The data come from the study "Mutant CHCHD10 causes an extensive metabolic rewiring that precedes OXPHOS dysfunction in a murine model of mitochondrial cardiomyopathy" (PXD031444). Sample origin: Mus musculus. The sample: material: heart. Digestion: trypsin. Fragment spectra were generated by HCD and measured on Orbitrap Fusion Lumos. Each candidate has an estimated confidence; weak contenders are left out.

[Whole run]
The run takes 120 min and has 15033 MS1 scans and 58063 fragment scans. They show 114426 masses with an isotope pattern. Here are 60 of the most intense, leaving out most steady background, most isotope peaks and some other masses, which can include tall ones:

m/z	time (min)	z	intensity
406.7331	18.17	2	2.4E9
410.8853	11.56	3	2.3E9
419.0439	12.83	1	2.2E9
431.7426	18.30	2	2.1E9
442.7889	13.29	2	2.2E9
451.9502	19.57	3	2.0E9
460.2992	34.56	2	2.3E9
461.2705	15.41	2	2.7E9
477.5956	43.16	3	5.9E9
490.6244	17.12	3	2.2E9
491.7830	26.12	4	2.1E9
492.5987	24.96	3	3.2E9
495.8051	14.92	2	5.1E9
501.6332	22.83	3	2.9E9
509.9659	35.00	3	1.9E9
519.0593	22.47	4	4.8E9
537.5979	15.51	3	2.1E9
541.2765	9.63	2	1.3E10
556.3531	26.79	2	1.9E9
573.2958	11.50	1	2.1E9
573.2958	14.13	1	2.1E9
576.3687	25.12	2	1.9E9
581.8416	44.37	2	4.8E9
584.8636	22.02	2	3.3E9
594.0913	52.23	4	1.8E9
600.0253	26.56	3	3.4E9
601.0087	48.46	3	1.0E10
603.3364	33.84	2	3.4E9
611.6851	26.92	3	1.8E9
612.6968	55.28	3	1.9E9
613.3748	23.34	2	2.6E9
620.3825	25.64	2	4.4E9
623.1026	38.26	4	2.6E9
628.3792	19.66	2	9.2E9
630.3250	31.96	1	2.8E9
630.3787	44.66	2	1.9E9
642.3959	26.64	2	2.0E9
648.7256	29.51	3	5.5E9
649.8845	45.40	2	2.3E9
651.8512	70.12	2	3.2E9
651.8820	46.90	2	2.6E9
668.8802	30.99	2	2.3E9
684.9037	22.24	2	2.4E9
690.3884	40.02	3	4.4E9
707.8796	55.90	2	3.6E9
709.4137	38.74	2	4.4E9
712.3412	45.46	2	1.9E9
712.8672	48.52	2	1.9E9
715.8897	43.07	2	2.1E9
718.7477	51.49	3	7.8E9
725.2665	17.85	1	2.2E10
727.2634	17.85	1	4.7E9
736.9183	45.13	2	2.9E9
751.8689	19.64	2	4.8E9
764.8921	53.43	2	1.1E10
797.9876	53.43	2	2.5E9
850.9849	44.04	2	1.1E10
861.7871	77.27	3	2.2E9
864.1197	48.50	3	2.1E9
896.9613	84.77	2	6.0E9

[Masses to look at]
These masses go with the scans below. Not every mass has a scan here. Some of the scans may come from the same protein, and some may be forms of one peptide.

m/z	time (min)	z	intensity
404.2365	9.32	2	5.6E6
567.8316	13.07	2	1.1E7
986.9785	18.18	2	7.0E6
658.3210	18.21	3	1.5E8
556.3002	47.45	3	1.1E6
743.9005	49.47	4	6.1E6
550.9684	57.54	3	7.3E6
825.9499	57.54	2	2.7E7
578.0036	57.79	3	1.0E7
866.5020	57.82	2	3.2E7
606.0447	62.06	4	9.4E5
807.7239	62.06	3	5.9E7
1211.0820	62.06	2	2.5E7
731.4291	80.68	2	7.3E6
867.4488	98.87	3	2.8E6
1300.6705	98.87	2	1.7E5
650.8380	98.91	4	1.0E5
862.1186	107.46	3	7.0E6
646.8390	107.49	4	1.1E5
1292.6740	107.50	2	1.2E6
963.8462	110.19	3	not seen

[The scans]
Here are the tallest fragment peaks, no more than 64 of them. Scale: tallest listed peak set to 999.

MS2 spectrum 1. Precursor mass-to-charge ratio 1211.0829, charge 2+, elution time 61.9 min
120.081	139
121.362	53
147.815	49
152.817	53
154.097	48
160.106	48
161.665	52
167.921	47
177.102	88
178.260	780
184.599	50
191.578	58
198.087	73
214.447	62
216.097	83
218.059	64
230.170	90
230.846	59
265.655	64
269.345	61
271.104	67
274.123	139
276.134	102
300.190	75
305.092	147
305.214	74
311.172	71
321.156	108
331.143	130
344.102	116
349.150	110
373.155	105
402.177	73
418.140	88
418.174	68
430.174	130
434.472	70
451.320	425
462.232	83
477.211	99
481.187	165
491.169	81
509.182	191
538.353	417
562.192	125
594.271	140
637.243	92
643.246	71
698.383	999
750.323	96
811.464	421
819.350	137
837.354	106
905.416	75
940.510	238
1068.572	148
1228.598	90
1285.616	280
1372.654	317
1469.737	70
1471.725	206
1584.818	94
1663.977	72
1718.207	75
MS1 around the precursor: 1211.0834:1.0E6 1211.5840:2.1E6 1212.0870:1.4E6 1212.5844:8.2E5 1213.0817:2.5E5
Candidates:
* LC(+57.02)GSGFQSIVSGC(+57.02)QEIC(+57.02)SK(+304.21), secure
Protein: 3-ketoacyl-CoA thiolase, mitochondrial (Acaa2, Q8BWT1)
Fragment matches:
451.320  y1
538.353  y2
698.383  y3
811.464  y4
940.510  y5
1068.572  y6
1228.598  y7
1285.616  y8
1372.654  y9
1471.725  y10
1584.818  y11
274.123  b2
331.143  b3
418.174  b4
750.323  b7
837.354  b8
819.350  b8-H2O
198.087  int(QS-H2O)
216.097  int(QS)
218.059  int(C(+57.02)G)
276.134  int(FQ)
300.190  int(SIV)
305.092  int(C(+57.02)GS)
349.150  int(GSGF)
418.140  int(C(+57.02)QE)
120.081  immonium F
305.214  intact tag

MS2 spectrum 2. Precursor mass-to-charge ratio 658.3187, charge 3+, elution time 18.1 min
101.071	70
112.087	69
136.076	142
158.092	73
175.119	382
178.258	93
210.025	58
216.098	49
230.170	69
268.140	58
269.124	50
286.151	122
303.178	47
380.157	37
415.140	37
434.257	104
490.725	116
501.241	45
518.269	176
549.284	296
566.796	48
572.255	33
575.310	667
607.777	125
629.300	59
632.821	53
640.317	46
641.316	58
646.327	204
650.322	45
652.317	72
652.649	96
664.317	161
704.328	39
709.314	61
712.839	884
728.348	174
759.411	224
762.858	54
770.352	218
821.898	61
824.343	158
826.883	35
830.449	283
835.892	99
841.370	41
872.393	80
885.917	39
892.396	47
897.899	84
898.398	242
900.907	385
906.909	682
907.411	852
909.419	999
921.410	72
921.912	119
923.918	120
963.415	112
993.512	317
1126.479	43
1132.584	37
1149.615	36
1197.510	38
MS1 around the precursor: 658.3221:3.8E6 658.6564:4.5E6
Candidates:
* (+304.21)-EDC(+57.02)DRYALQSQQR, secure
Protein: 3-ketoacyl-CoA thiolase, mitochondrial (Acaa2, Q8BWT1)
Fragment matches:
175.119  y1
303.178  y2
518.269  y4
646.327  y5
759.411  y6
830.449  y7
993.512  y8
1149.615  y9
575.310  y9^2+
632.821  y10^2+
712.839  y11^2+
770.352  y12^2+
434.257  b1
549.284  b2
709.314  b3
824.343  b4
490.725  b5^2+
572.255  b6^2+
607.777  b7^2+
664.317  b8^2+
728.348  b9^2+
835.892  b11^2+
158.092  y1-NH3
286.151  y2-NH3
501.241  y4-NH3
629.300  y5-NH3
1132.584  y9-NH3
566.796  y9-NH3^2+
704.328  y11-NH3^2+
963.415  b5-NH3
1126.479  b6-NH3
1197.510  b7-NH3
762.858  b10-H2O^2+
826.883  b11-H2O^2+
652.317  precursor-H2O^3+
652.649  precursor-NH3^3+
216.098  int(QS)
101.071  immonium Q
112.087  immonium R-NH3
136.076  immonium Y

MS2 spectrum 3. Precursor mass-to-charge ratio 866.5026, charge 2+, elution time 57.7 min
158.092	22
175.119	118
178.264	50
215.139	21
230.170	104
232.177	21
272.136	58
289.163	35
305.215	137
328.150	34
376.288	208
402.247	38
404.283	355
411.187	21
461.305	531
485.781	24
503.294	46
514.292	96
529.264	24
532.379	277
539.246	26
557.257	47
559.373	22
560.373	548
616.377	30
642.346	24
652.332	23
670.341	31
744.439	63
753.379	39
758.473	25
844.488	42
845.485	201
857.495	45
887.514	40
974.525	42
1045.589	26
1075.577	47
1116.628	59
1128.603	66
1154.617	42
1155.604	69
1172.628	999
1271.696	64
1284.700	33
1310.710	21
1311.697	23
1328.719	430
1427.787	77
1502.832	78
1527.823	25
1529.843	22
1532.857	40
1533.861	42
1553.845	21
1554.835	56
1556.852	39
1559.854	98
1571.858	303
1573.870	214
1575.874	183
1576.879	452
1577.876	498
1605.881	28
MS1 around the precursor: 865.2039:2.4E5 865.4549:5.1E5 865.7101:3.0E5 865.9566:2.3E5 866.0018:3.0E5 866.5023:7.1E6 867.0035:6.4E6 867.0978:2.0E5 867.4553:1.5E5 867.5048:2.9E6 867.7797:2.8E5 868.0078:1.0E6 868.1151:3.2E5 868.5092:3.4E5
Candidates:
* (+304.21)-VGVPTETGALTLNR, secure
Protein: 3-ketoacyl-CoA thiolase, mitochondrial (Acaa2, Q8BWT1)
Fragment matches:
175.119  y1
289.163  y2
402.247  y3
503.294  y4
616.377  y5
744.439  y7
845.485  y8
974.525  y9
1075.577  y10
1172.628  y11
1271.696  y12
1328.719  y13
404.283  b1
461.305  b2
560.373  b3
758.473  b5
887.514  b6
1045.589  b8
1116.628  b9
158.092  y1-NH3
272.136  y2-NH3
1154.617  y11-H2O
1155.604  y11-NH3
1310.710  y13-H2O
1311.697  y13-NH3
376.288  a1
532.379  a3
857.495  precursor-H2O^2+
215.139  int(LT)
328.150  int(PTE)
557.257  int(PTETGA)
305.215  intact tag

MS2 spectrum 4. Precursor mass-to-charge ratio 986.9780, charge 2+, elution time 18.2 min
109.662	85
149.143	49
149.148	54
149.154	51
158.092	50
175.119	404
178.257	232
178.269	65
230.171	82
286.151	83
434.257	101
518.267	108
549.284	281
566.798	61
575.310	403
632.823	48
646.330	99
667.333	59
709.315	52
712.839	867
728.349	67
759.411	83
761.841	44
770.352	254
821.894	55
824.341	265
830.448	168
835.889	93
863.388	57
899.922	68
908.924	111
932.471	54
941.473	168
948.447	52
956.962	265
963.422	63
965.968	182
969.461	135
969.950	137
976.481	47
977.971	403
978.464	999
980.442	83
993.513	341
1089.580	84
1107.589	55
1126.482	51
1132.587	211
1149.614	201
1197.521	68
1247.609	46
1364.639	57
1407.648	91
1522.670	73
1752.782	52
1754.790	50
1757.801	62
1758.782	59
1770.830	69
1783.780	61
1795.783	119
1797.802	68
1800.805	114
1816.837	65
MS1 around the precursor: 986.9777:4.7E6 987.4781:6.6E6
Same neutral mass as scan 2, in a different charge state and at about the same time. The peaks in common include scan 2's y6, y7, y8, y9, y9^2+, y10^2+, y11^2+ and y12^2+.
Candidates:
* (+304.21)-EDC(+57.02)DRYALQSQQR, secure
Protein: 3-ketoacyl-CoA thiolase, mitochondrial (Acaa2, Q8BWT1)
Fragment matches:
175.119  y1
518.267  y4
646.330  y5
759.411  y6
830.448  y7
993.513  y8
1149.614  y9
575.310  y9^2+
632.823  y10^2+
712.839  y11^2+
770.352  y12^2+
434.257  b1
549.284  b2
709.315  b3
824.341  b4
980.442  b5
728.349  b9^2+
835.889  b11^2+
899.922  b12^2+
158.092  y1-NH3
286.151  y2-NH3
976.481  y8-NH3
1132.587  y9-NH3
566.798  y9-NH3^2+
1247.609  y10-NH3
1407.648  y11-NH3
1522.670  y12-NH3
761.841  y12-NH3^2+
963.422  b5-NH3
1126.482  b6-NH3
1197.521  b7-NH3
977.971  precursor-H2O^2+
978.464  precursor-NH3^2+

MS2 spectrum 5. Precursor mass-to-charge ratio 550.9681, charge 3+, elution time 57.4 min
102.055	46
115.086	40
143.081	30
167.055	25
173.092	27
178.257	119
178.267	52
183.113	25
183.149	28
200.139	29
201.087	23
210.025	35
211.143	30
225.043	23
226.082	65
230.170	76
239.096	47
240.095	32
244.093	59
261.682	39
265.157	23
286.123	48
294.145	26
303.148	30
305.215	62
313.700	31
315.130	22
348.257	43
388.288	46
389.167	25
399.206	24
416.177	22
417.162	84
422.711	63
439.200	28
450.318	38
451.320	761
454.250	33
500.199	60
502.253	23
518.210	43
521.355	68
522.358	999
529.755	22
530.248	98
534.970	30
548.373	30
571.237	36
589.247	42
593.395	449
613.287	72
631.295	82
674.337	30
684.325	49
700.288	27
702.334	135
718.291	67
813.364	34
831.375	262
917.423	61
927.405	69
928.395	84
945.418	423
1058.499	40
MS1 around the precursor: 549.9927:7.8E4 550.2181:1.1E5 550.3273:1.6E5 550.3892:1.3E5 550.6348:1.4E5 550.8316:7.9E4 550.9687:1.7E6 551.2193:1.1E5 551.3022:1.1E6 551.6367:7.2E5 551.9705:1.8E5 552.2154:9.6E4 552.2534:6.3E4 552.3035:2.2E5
Candidates:
* LPMGMTAENLAAK(+304.21), secure
Protein: 3-ketoacyl-CoA thiolase, mitochondrial (Acaa2, Q8BWT1)
Fragment matches:
451.320  y1
522.358  y2
261.682  y2^2+
593.395  y3
211.143  b2
399.206  b4
530.248  b5
631.295  b6
702.334  b7
831.375  b8
945.418  b9
1058.499  b10
613.287  b6-H2O
684.325  b7-H2O
813.364  b8-H2O
927.405  b9-H2O
928.395  b9-NH3
183.149  a2
502.253  a5
674.337  a7
917.423  a9
115.086  int(AA-CO)
143.081  int(AA)
173.092  int(TA)
201.087  int(AE)
226.082  int(EN-H2O)
244.093  int(EN)
286.123  int(PMG)
315.130  int(AEN)
416.177  int(TAEN)
417.162  int(PMGM)
518.210  int(PMGMT)
589.247  int(PMGMTA)
102.055  immonium E
305.215  intact tag

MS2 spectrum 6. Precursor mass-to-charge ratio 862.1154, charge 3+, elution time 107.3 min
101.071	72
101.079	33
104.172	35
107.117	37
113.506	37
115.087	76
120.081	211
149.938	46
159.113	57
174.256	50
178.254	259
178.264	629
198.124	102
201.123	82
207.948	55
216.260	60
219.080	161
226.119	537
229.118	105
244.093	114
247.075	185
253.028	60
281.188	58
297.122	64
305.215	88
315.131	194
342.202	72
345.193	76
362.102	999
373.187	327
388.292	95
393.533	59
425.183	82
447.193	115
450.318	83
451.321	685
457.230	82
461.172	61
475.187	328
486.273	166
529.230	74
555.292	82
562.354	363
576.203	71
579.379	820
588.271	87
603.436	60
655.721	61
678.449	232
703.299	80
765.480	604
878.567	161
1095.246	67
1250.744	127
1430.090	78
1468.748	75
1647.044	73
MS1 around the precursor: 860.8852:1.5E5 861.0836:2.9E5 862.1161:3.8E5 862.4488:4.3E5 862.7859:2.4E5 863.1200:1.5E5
Candidates:
* DMDLIDVNEAFAPQFLSVQK(+304.21), secure
Protein: 3-ketoacyl-CoA thiolase, mitochondrial (Acaa2, Q8BWT1)
Fragment matches:
451.321  y1
579.379  y2
678.449  y3
765.480  y4
878.567  y5
1250.744  y8
247.075  b2
362.102  b3
475.187  b4
588.271  b5
703.299  b6
562.354  y2-NH3
219.080  a2
447.193  a4
198.124  int(PQ-CO)
201.123  int(LS)
226.119  int(PQ)
229.118  int(DL)
244.093  int(NE)
297.122  int(NEA-H2O)
315.131  int(NEA)
342.202  int(DLI)
373.187  int(PQF)
457.230  int(DLID)
486.273  int(PQFL)
101.071  immonium Q
120.081  immonium F
305.215  intact tag

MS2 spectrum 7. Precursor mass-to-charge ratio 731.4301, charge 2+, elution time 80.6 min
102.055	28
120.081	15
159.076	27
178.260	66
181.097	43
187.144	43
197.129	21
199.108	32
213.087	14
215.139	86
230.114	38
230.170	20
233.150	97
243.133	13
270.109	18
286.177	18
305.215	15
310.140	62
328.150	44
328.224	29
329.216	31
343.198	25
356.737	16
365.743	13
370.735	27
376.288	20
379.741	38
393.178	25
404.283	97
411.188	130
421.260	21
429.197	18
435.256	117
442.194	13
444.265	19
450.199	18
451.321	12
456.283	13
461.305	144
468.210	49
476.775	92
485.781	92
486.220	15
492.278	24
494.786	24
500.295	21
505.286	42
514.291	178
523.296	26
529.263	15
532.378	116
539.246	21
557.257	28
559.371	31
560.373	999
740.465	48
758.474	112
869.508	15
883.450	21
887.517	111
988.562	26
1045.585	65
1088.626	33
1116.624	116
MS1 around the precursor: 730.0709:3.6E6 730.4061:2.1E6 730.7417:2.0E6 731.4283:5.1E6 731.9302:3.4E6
Relative to scan 3, the neutral mass is about 270.14 Da lighter. Recurring here: that scan's b1, b2, b3, b5, b6, b8 and b9. Moved by the same mass: that scan's y4 to 233.150 (y2 here).
Candidates:
* (+304.21)-VGVPTETGALTL, secure
Protein: 3-ketoacyl-CoA thiolase, mitochondrial (Acaa2, Q8BWT1)
Fragment matches:
233.150  y2
404.283  b1
461.305  b2
560.373  b3
758.474  b5
887.517  b6
988.562  b7
1045.585  b8
1116.624  b9
215.139  y2-H2O
328.224  y3-H2O
456.283  y5-H2O
740.465  b5-H2O
869.508  b6-H2O
376.288  a1
532.378  a3
1088.626  a9
159.076  int(TG)
181.097  int(PT-H2O)
197.129  int(VP)
199.108  int(PT)
230.114  int(TGA)
286.177  int(ALT)
310.140  int(PTE-H2O)
328.150  int(PTE)
343.198  int(TGAL)
429.197  int(PTET)
486.220  int(PTETG)
557.257  int(PTETGA)
102.055  immonium E
305.215  intact tag

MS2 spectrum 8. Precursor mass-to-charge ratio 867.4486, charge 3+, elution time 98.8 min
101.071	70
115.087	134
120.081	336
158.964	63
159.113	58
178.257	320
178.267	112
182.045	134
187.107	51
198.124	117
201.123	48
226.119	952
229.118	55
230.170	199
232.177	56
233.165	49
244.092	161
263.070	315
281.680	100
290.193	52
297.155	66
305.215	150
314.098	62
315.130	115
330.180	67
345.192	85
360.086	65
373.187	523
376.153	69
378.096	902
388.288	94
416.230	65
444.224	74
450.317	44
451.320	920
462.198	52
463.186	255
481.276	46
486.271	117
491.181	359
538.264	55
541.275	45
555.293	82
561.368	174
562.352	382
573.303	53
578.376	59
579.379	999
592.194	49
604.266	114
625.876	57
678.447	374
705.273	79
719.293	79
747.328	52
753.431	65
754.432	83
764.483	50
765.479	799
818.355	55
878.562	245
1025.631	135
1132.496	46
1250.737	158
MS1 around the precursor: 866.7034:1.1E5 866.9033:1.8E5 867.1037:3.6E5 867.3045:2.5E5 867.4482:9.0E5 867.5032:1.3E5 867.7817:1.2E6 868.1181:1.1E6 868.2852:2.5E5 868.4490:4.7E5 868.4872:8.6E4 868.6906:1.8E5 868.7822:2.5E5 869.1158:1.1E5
Against scan 6, this peptide measures about 16.00 Da heavier. Shared peaks include that scan's y1, y2, y3, y4, y5 and y8. Moved by the same mass: that scan's b2 to 263.070, b3 to 378.096, b4 to 491.181, b5 to 604.266, b6 to 719.293.
Candidates:
* DM(+15.99)DLIDVNEAFAPQFLSVQK(+304.21), secure
Protein: 3-ketoacyl-CoA thiolase, mitochondrial (Acaa2, Q8BWT1)
Fragment matches:
451.320  y1
579.379  y2
290.193  y2^2+
678.447  y3
765.479  y4
878.562  y5
1025.631  y6
1250.737  y8
625.876  y8^2+
263.070  b2
378.096  b3
491.181  b4
604.266  b5
719.293  b6
818.355  b7
561.368  y2-H2O
562.352  y2-NH3
281.680  y2-NH3^2+
314.098  b3-CH4SO
360.086  b3-H2O
463.186  a4
159.113  int(SV-CO)
187.107  int(SV)
198.124  int(PQ-CO)
201.123  int(LS)
226.119  int(PQ)
229.118  int(DL)
244.092  int(NE)
297.155  int(APQ)
315.130  int(NEA)
373.187  int(PQF)
376.153  int(M(+15.99)DL)
444.224  int(FAPQ)
462.198  int(NEAF)
486.271  int(PQFL)
573.303  int(PQFLS)
101.071  immonium Q
120.081  immonium F
305.215  intact tag

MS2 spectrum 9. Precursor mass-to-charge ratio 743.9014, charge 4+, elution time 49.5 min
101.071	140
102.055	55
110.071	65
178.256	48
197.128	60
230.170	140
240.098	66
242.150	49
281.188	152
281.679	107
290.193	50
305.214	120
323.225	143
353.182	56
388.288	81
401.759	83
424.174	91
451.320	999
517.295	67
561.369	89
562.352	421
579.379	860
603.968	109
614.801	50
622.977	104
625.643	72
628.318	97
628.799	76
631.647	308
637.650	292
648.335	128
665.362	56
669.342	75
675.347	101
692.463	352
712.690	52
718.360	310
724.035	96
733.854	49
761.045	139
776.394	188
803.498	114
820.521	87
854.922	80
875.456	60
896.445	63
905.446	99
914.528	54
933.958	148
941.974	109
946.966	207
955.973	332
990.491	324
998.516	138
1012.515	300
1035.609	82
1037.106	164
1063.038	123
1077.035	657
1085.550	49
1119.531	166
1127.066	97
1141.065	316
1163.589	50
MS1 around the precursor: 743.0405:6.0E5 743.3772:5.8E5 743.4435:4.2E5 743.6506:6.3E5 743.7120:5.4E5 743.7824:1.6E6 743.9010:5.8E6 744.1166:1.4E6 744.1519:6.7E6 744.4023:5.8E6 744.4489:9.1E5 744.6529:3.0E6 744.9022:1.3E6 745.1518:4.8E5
Candidates:
* (+304.21)-QTMQ(-17.03)VDEHARPQTTLEQLQK(+304.21), uncertain
* (+304.21)-Q(-17.03)TMQVDEHARPQTTLEQLQK(+304.21), outside chance
Same sequence; the site is what is uncertain.
Protein: 3-ketoacyl-CoA thiolase, mitochondrial (Acaa2, Q8BWT1), if the peptide is right
Fragment matches, assuming the first:
451.320  y1
579.379  y2
290.193  y2^2+
692.463  y3
820.521  y4
665.362  b3
776.394  b4
875.456  b5
990.491  b6
1119.531  b7
628.799  b8^2+
854.922  b12^2+
905.446  b13^2+
603.968  b13^3+
955.973  b14^2+
637.650  b14^3+
1012.515  b15^2+
675.347  b15^3+
1077.035  b16^2+
718.360  b16^3+
1141.065  b17^2+
761.045  b17^3+
561.369  y2-H2O
562.352  y2-NH3
281.679  y2-NH3^2+
803.498  y4-NH3
517.295  b2-NH3
648.335  b3-NH3
733.854  b10-NH3^2+
896.445  b13-H2O^2+
946.966  b14-H2O^2+
242.150  int(QL)
101.071  immonium Q
102.055  immonium E
110.071  immonium H
305.214  intact tag

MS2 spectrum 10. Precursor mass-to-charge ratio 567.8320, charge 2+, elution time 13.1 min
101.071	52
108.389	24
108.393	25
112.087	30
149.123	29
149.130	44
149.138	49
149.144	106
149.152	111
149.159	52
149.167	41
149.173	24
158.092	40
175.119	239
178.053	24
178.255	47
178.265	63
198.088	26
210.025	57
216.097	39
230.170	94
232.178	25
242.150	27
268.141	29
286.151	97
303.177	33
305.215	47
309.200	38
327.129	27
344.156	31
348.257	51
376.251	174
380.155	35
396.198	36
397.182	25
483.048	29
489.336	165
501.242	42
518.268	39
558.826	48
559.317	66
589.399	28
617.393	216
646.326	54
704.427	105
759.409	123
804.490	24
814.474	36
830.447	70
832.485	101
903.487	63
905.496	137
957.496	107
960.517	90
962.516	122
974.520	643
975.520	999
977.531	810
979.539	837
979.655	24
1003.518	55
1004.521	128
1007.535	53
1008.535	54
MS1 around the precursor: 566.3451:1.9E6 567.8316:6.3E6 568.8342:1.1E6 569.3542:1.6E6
Against scan 2, the neutral mass is about 838.28 Da lighter. The peaks in common include that scan's y1, y2, y4, y5 and y6.
Candidates:
* (+304.21)-ALQSQQR, secure
Protein: 3-ketoacyl-CoA thiolase, mitochondrial (Acaa2, Q8BWT1)
Fragment matches:
175.119  y1
303.177  y2
518.268  y4
646.326  y5
759.409  y6
376.251  b1
489.336  b2
617.393  b3
704.427  b4
832.485  b5
158.092  y1-NH3
286.151  y2-NH3
501.242  y4-NH3
814.474  b5-H2O
348.257  a1
589.399  a3
804.490  a5
558.826  precursor-H2O^2+
559.317  precursor-NH3^2+
344.156  int(QSQ)
101.071  immonium Q
112.087  immonium R-NH3
305.215  intact tag

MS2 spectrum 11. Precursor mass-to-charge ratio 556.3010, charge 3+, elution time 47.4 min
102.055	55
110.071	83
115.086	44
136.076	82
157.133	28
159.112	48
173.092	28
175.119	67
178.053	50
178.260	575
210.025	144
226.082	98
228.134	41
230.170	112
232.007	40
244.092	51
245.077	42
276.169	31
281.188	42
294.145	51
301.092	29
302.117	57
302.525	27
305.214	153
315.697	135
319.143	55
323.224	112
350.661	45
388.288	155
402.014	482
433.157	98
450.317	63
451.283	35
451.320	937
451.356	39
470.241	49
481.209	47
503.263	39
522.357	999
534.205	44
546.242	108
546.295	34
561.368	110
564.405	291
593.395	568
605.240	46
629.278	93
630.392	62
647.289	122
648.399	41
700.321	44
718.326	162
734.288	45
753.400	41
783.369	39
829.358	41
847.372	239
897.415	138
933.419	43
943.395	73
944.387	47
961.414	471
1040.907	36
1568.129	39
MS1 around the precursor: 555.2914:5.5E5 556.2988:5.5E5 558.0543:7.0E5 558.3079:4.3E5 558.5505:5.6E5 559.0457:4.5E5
Candidates:
* LPMGM(+15.99)TAENLAAK(+304.21), uncertain
* LPM(+15.99)GMTAENLAAK(+304.21), uncertain
* LP(+15.99)MGMTAENLAAK(+304.21), outside chance
Same sequence; the site is what is uncertain.
Protein: 3-ketoacyl-CoA thiolase, mitochondrial (Acaa2, Q8BWT1)
Fragment matches, assuming the first:
451.320  y1
522.357  y2
593.395  y3
546.242  b5
647.289  b6
718.326  b7
847.372  b8
961.414  b9
629.278  b6-H2O
700.321  b7-H2O
783.369  b8-CH4SO
829.358  b8-H2O
897.415  b9-CH4SO
943.395  b9-H2O
944.387  b9-NH3
933.419  a9
173.092  int(TA)
226.082  int(EN-H2O)
228.134  int(NL)
244.092  int(EN)
433.157  int(PMGM(+15.99))
534.205  int(PMGM(+15.99)T)
605.240  int(PMGM(+15.99)TA)
102.055  immonium E
305.214  intact tag

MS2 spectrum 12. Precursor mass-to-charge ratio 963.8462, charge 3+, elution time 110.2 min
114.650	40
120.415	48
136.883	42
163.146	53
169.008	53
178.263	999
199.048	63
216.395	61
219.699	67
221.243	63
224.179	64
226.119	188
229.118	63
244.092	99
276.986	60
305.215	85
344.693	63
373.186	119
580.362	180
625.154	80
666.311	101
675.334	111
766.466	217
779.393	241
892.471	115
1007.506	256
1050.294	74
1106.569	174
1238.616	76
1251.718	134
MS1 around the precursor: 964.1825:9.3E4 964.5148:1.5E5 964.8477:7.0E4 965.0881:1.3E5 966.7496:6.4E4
Candidates:
* (+304.21)-DMDLIDVNEAFAPQFLSVQ(+0.98)K(+304.21), probable
Protein: 3-ketoacyl-CoA thiolase, mitochondrial (Acaa2, Q8BWT1)
Fragment matches:
580.362  y2
766.466  y4
1251.718  y8
666.311  b3
779.393  b4
892.471  b5
1007.506  b6
1106.569  b7
373.186  int(PQF)
305.215  intact tag

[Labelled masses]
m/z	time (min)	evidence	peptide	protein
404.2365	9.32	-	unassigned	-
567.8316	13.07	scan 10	(+304.21)-ALQSQQR	Acaa2
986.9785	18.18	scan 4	(+304.21)-EDC(+57.02)DRYALQSQQR	Acaa2
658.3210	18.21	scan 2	(+304.21)-EDC(+57.02)DRYALQSQQR	Acaa2
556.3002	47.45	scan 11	LPMGM(+15.99)TAENLAAK(+304.21) (site uncertain)	Acaa2
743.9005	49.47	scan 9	(+304.21)-QTMQ(-17.03)VDEHARPQTTLEQLQK(+304.21) (only a guess)	Acaa2, if the peptide is right
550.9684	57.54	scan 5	LPMGMTAENLAAK(+304.21)	Acaa2
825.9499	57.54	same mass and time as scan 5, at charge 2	LPMGMTAENLAAK(+304.21)	Acaa2
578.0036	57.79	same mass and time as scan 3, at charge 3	(+304.21)-VGVPTETGALTLNR	Acaa2
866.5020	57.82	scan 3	(+304.21)-VGVPTETGALTLNR	Acaa2
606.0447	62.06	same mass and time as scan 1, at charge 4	LC(+57.02)GSGFQSIVSGC(+57.02)QEIC(+57.02)SK(+304.21)	Acaa2
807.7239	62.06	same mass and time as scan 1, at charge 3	LC(+57.02)GSGFQSIVSGC(+57.02)QEIC(+57.02)SK(+304.21)	Acaa2
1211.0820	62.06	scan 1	LC(+57.02)GSGFQSIVSGC(+57.02)QEIC(+57.02)SK(+304.21)	Acaa2
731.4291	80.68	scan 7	(+304.21)-VGVPTETGALTL	Acaa2
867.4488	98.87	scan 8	DM(+15.99)DLIDVNEAFAPQFLSVQK(+304.21)	Acaa2
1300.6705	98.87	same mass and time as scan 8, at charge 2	DM(+15.99)DLIDVNEAFAPQFLSVQK(+304.21)	Acaa2
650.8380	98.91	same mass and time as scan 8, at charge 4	DM(+15.99)DLIDVNEAFAPQFLSVQK(+304.21)	Acaa2
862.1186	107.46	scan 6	DMDLIDVNEAFAPQFLSVQK(+304.21)	Acaa2
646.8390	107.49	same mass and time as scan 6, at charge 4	DMDLIDVNEAFAPQFLSVQK(+304.21)	Acaa2
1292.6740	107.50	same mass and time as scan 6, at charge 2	DMDLIDVNEAFAPQFLSVQK(+304.21)	Acaa2
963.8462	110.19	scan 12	(+304.21)-DMDLIDVNEAFAPQFLSVQ(+0.98)K(+304.21)	Acaa2

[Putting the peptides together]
- Scans 1, 2, 3, 4, 5, 6, 7, 8, 10, 11 and 12: 7 peptides of 3-ketoacyl-CoA thiolase, mitochondrial (Acaa2, Q8BWT1). These scans cover residues 77-109, 159-171, 177-189 and 313-332 of its 397 residues. Scan 9 may belong here too.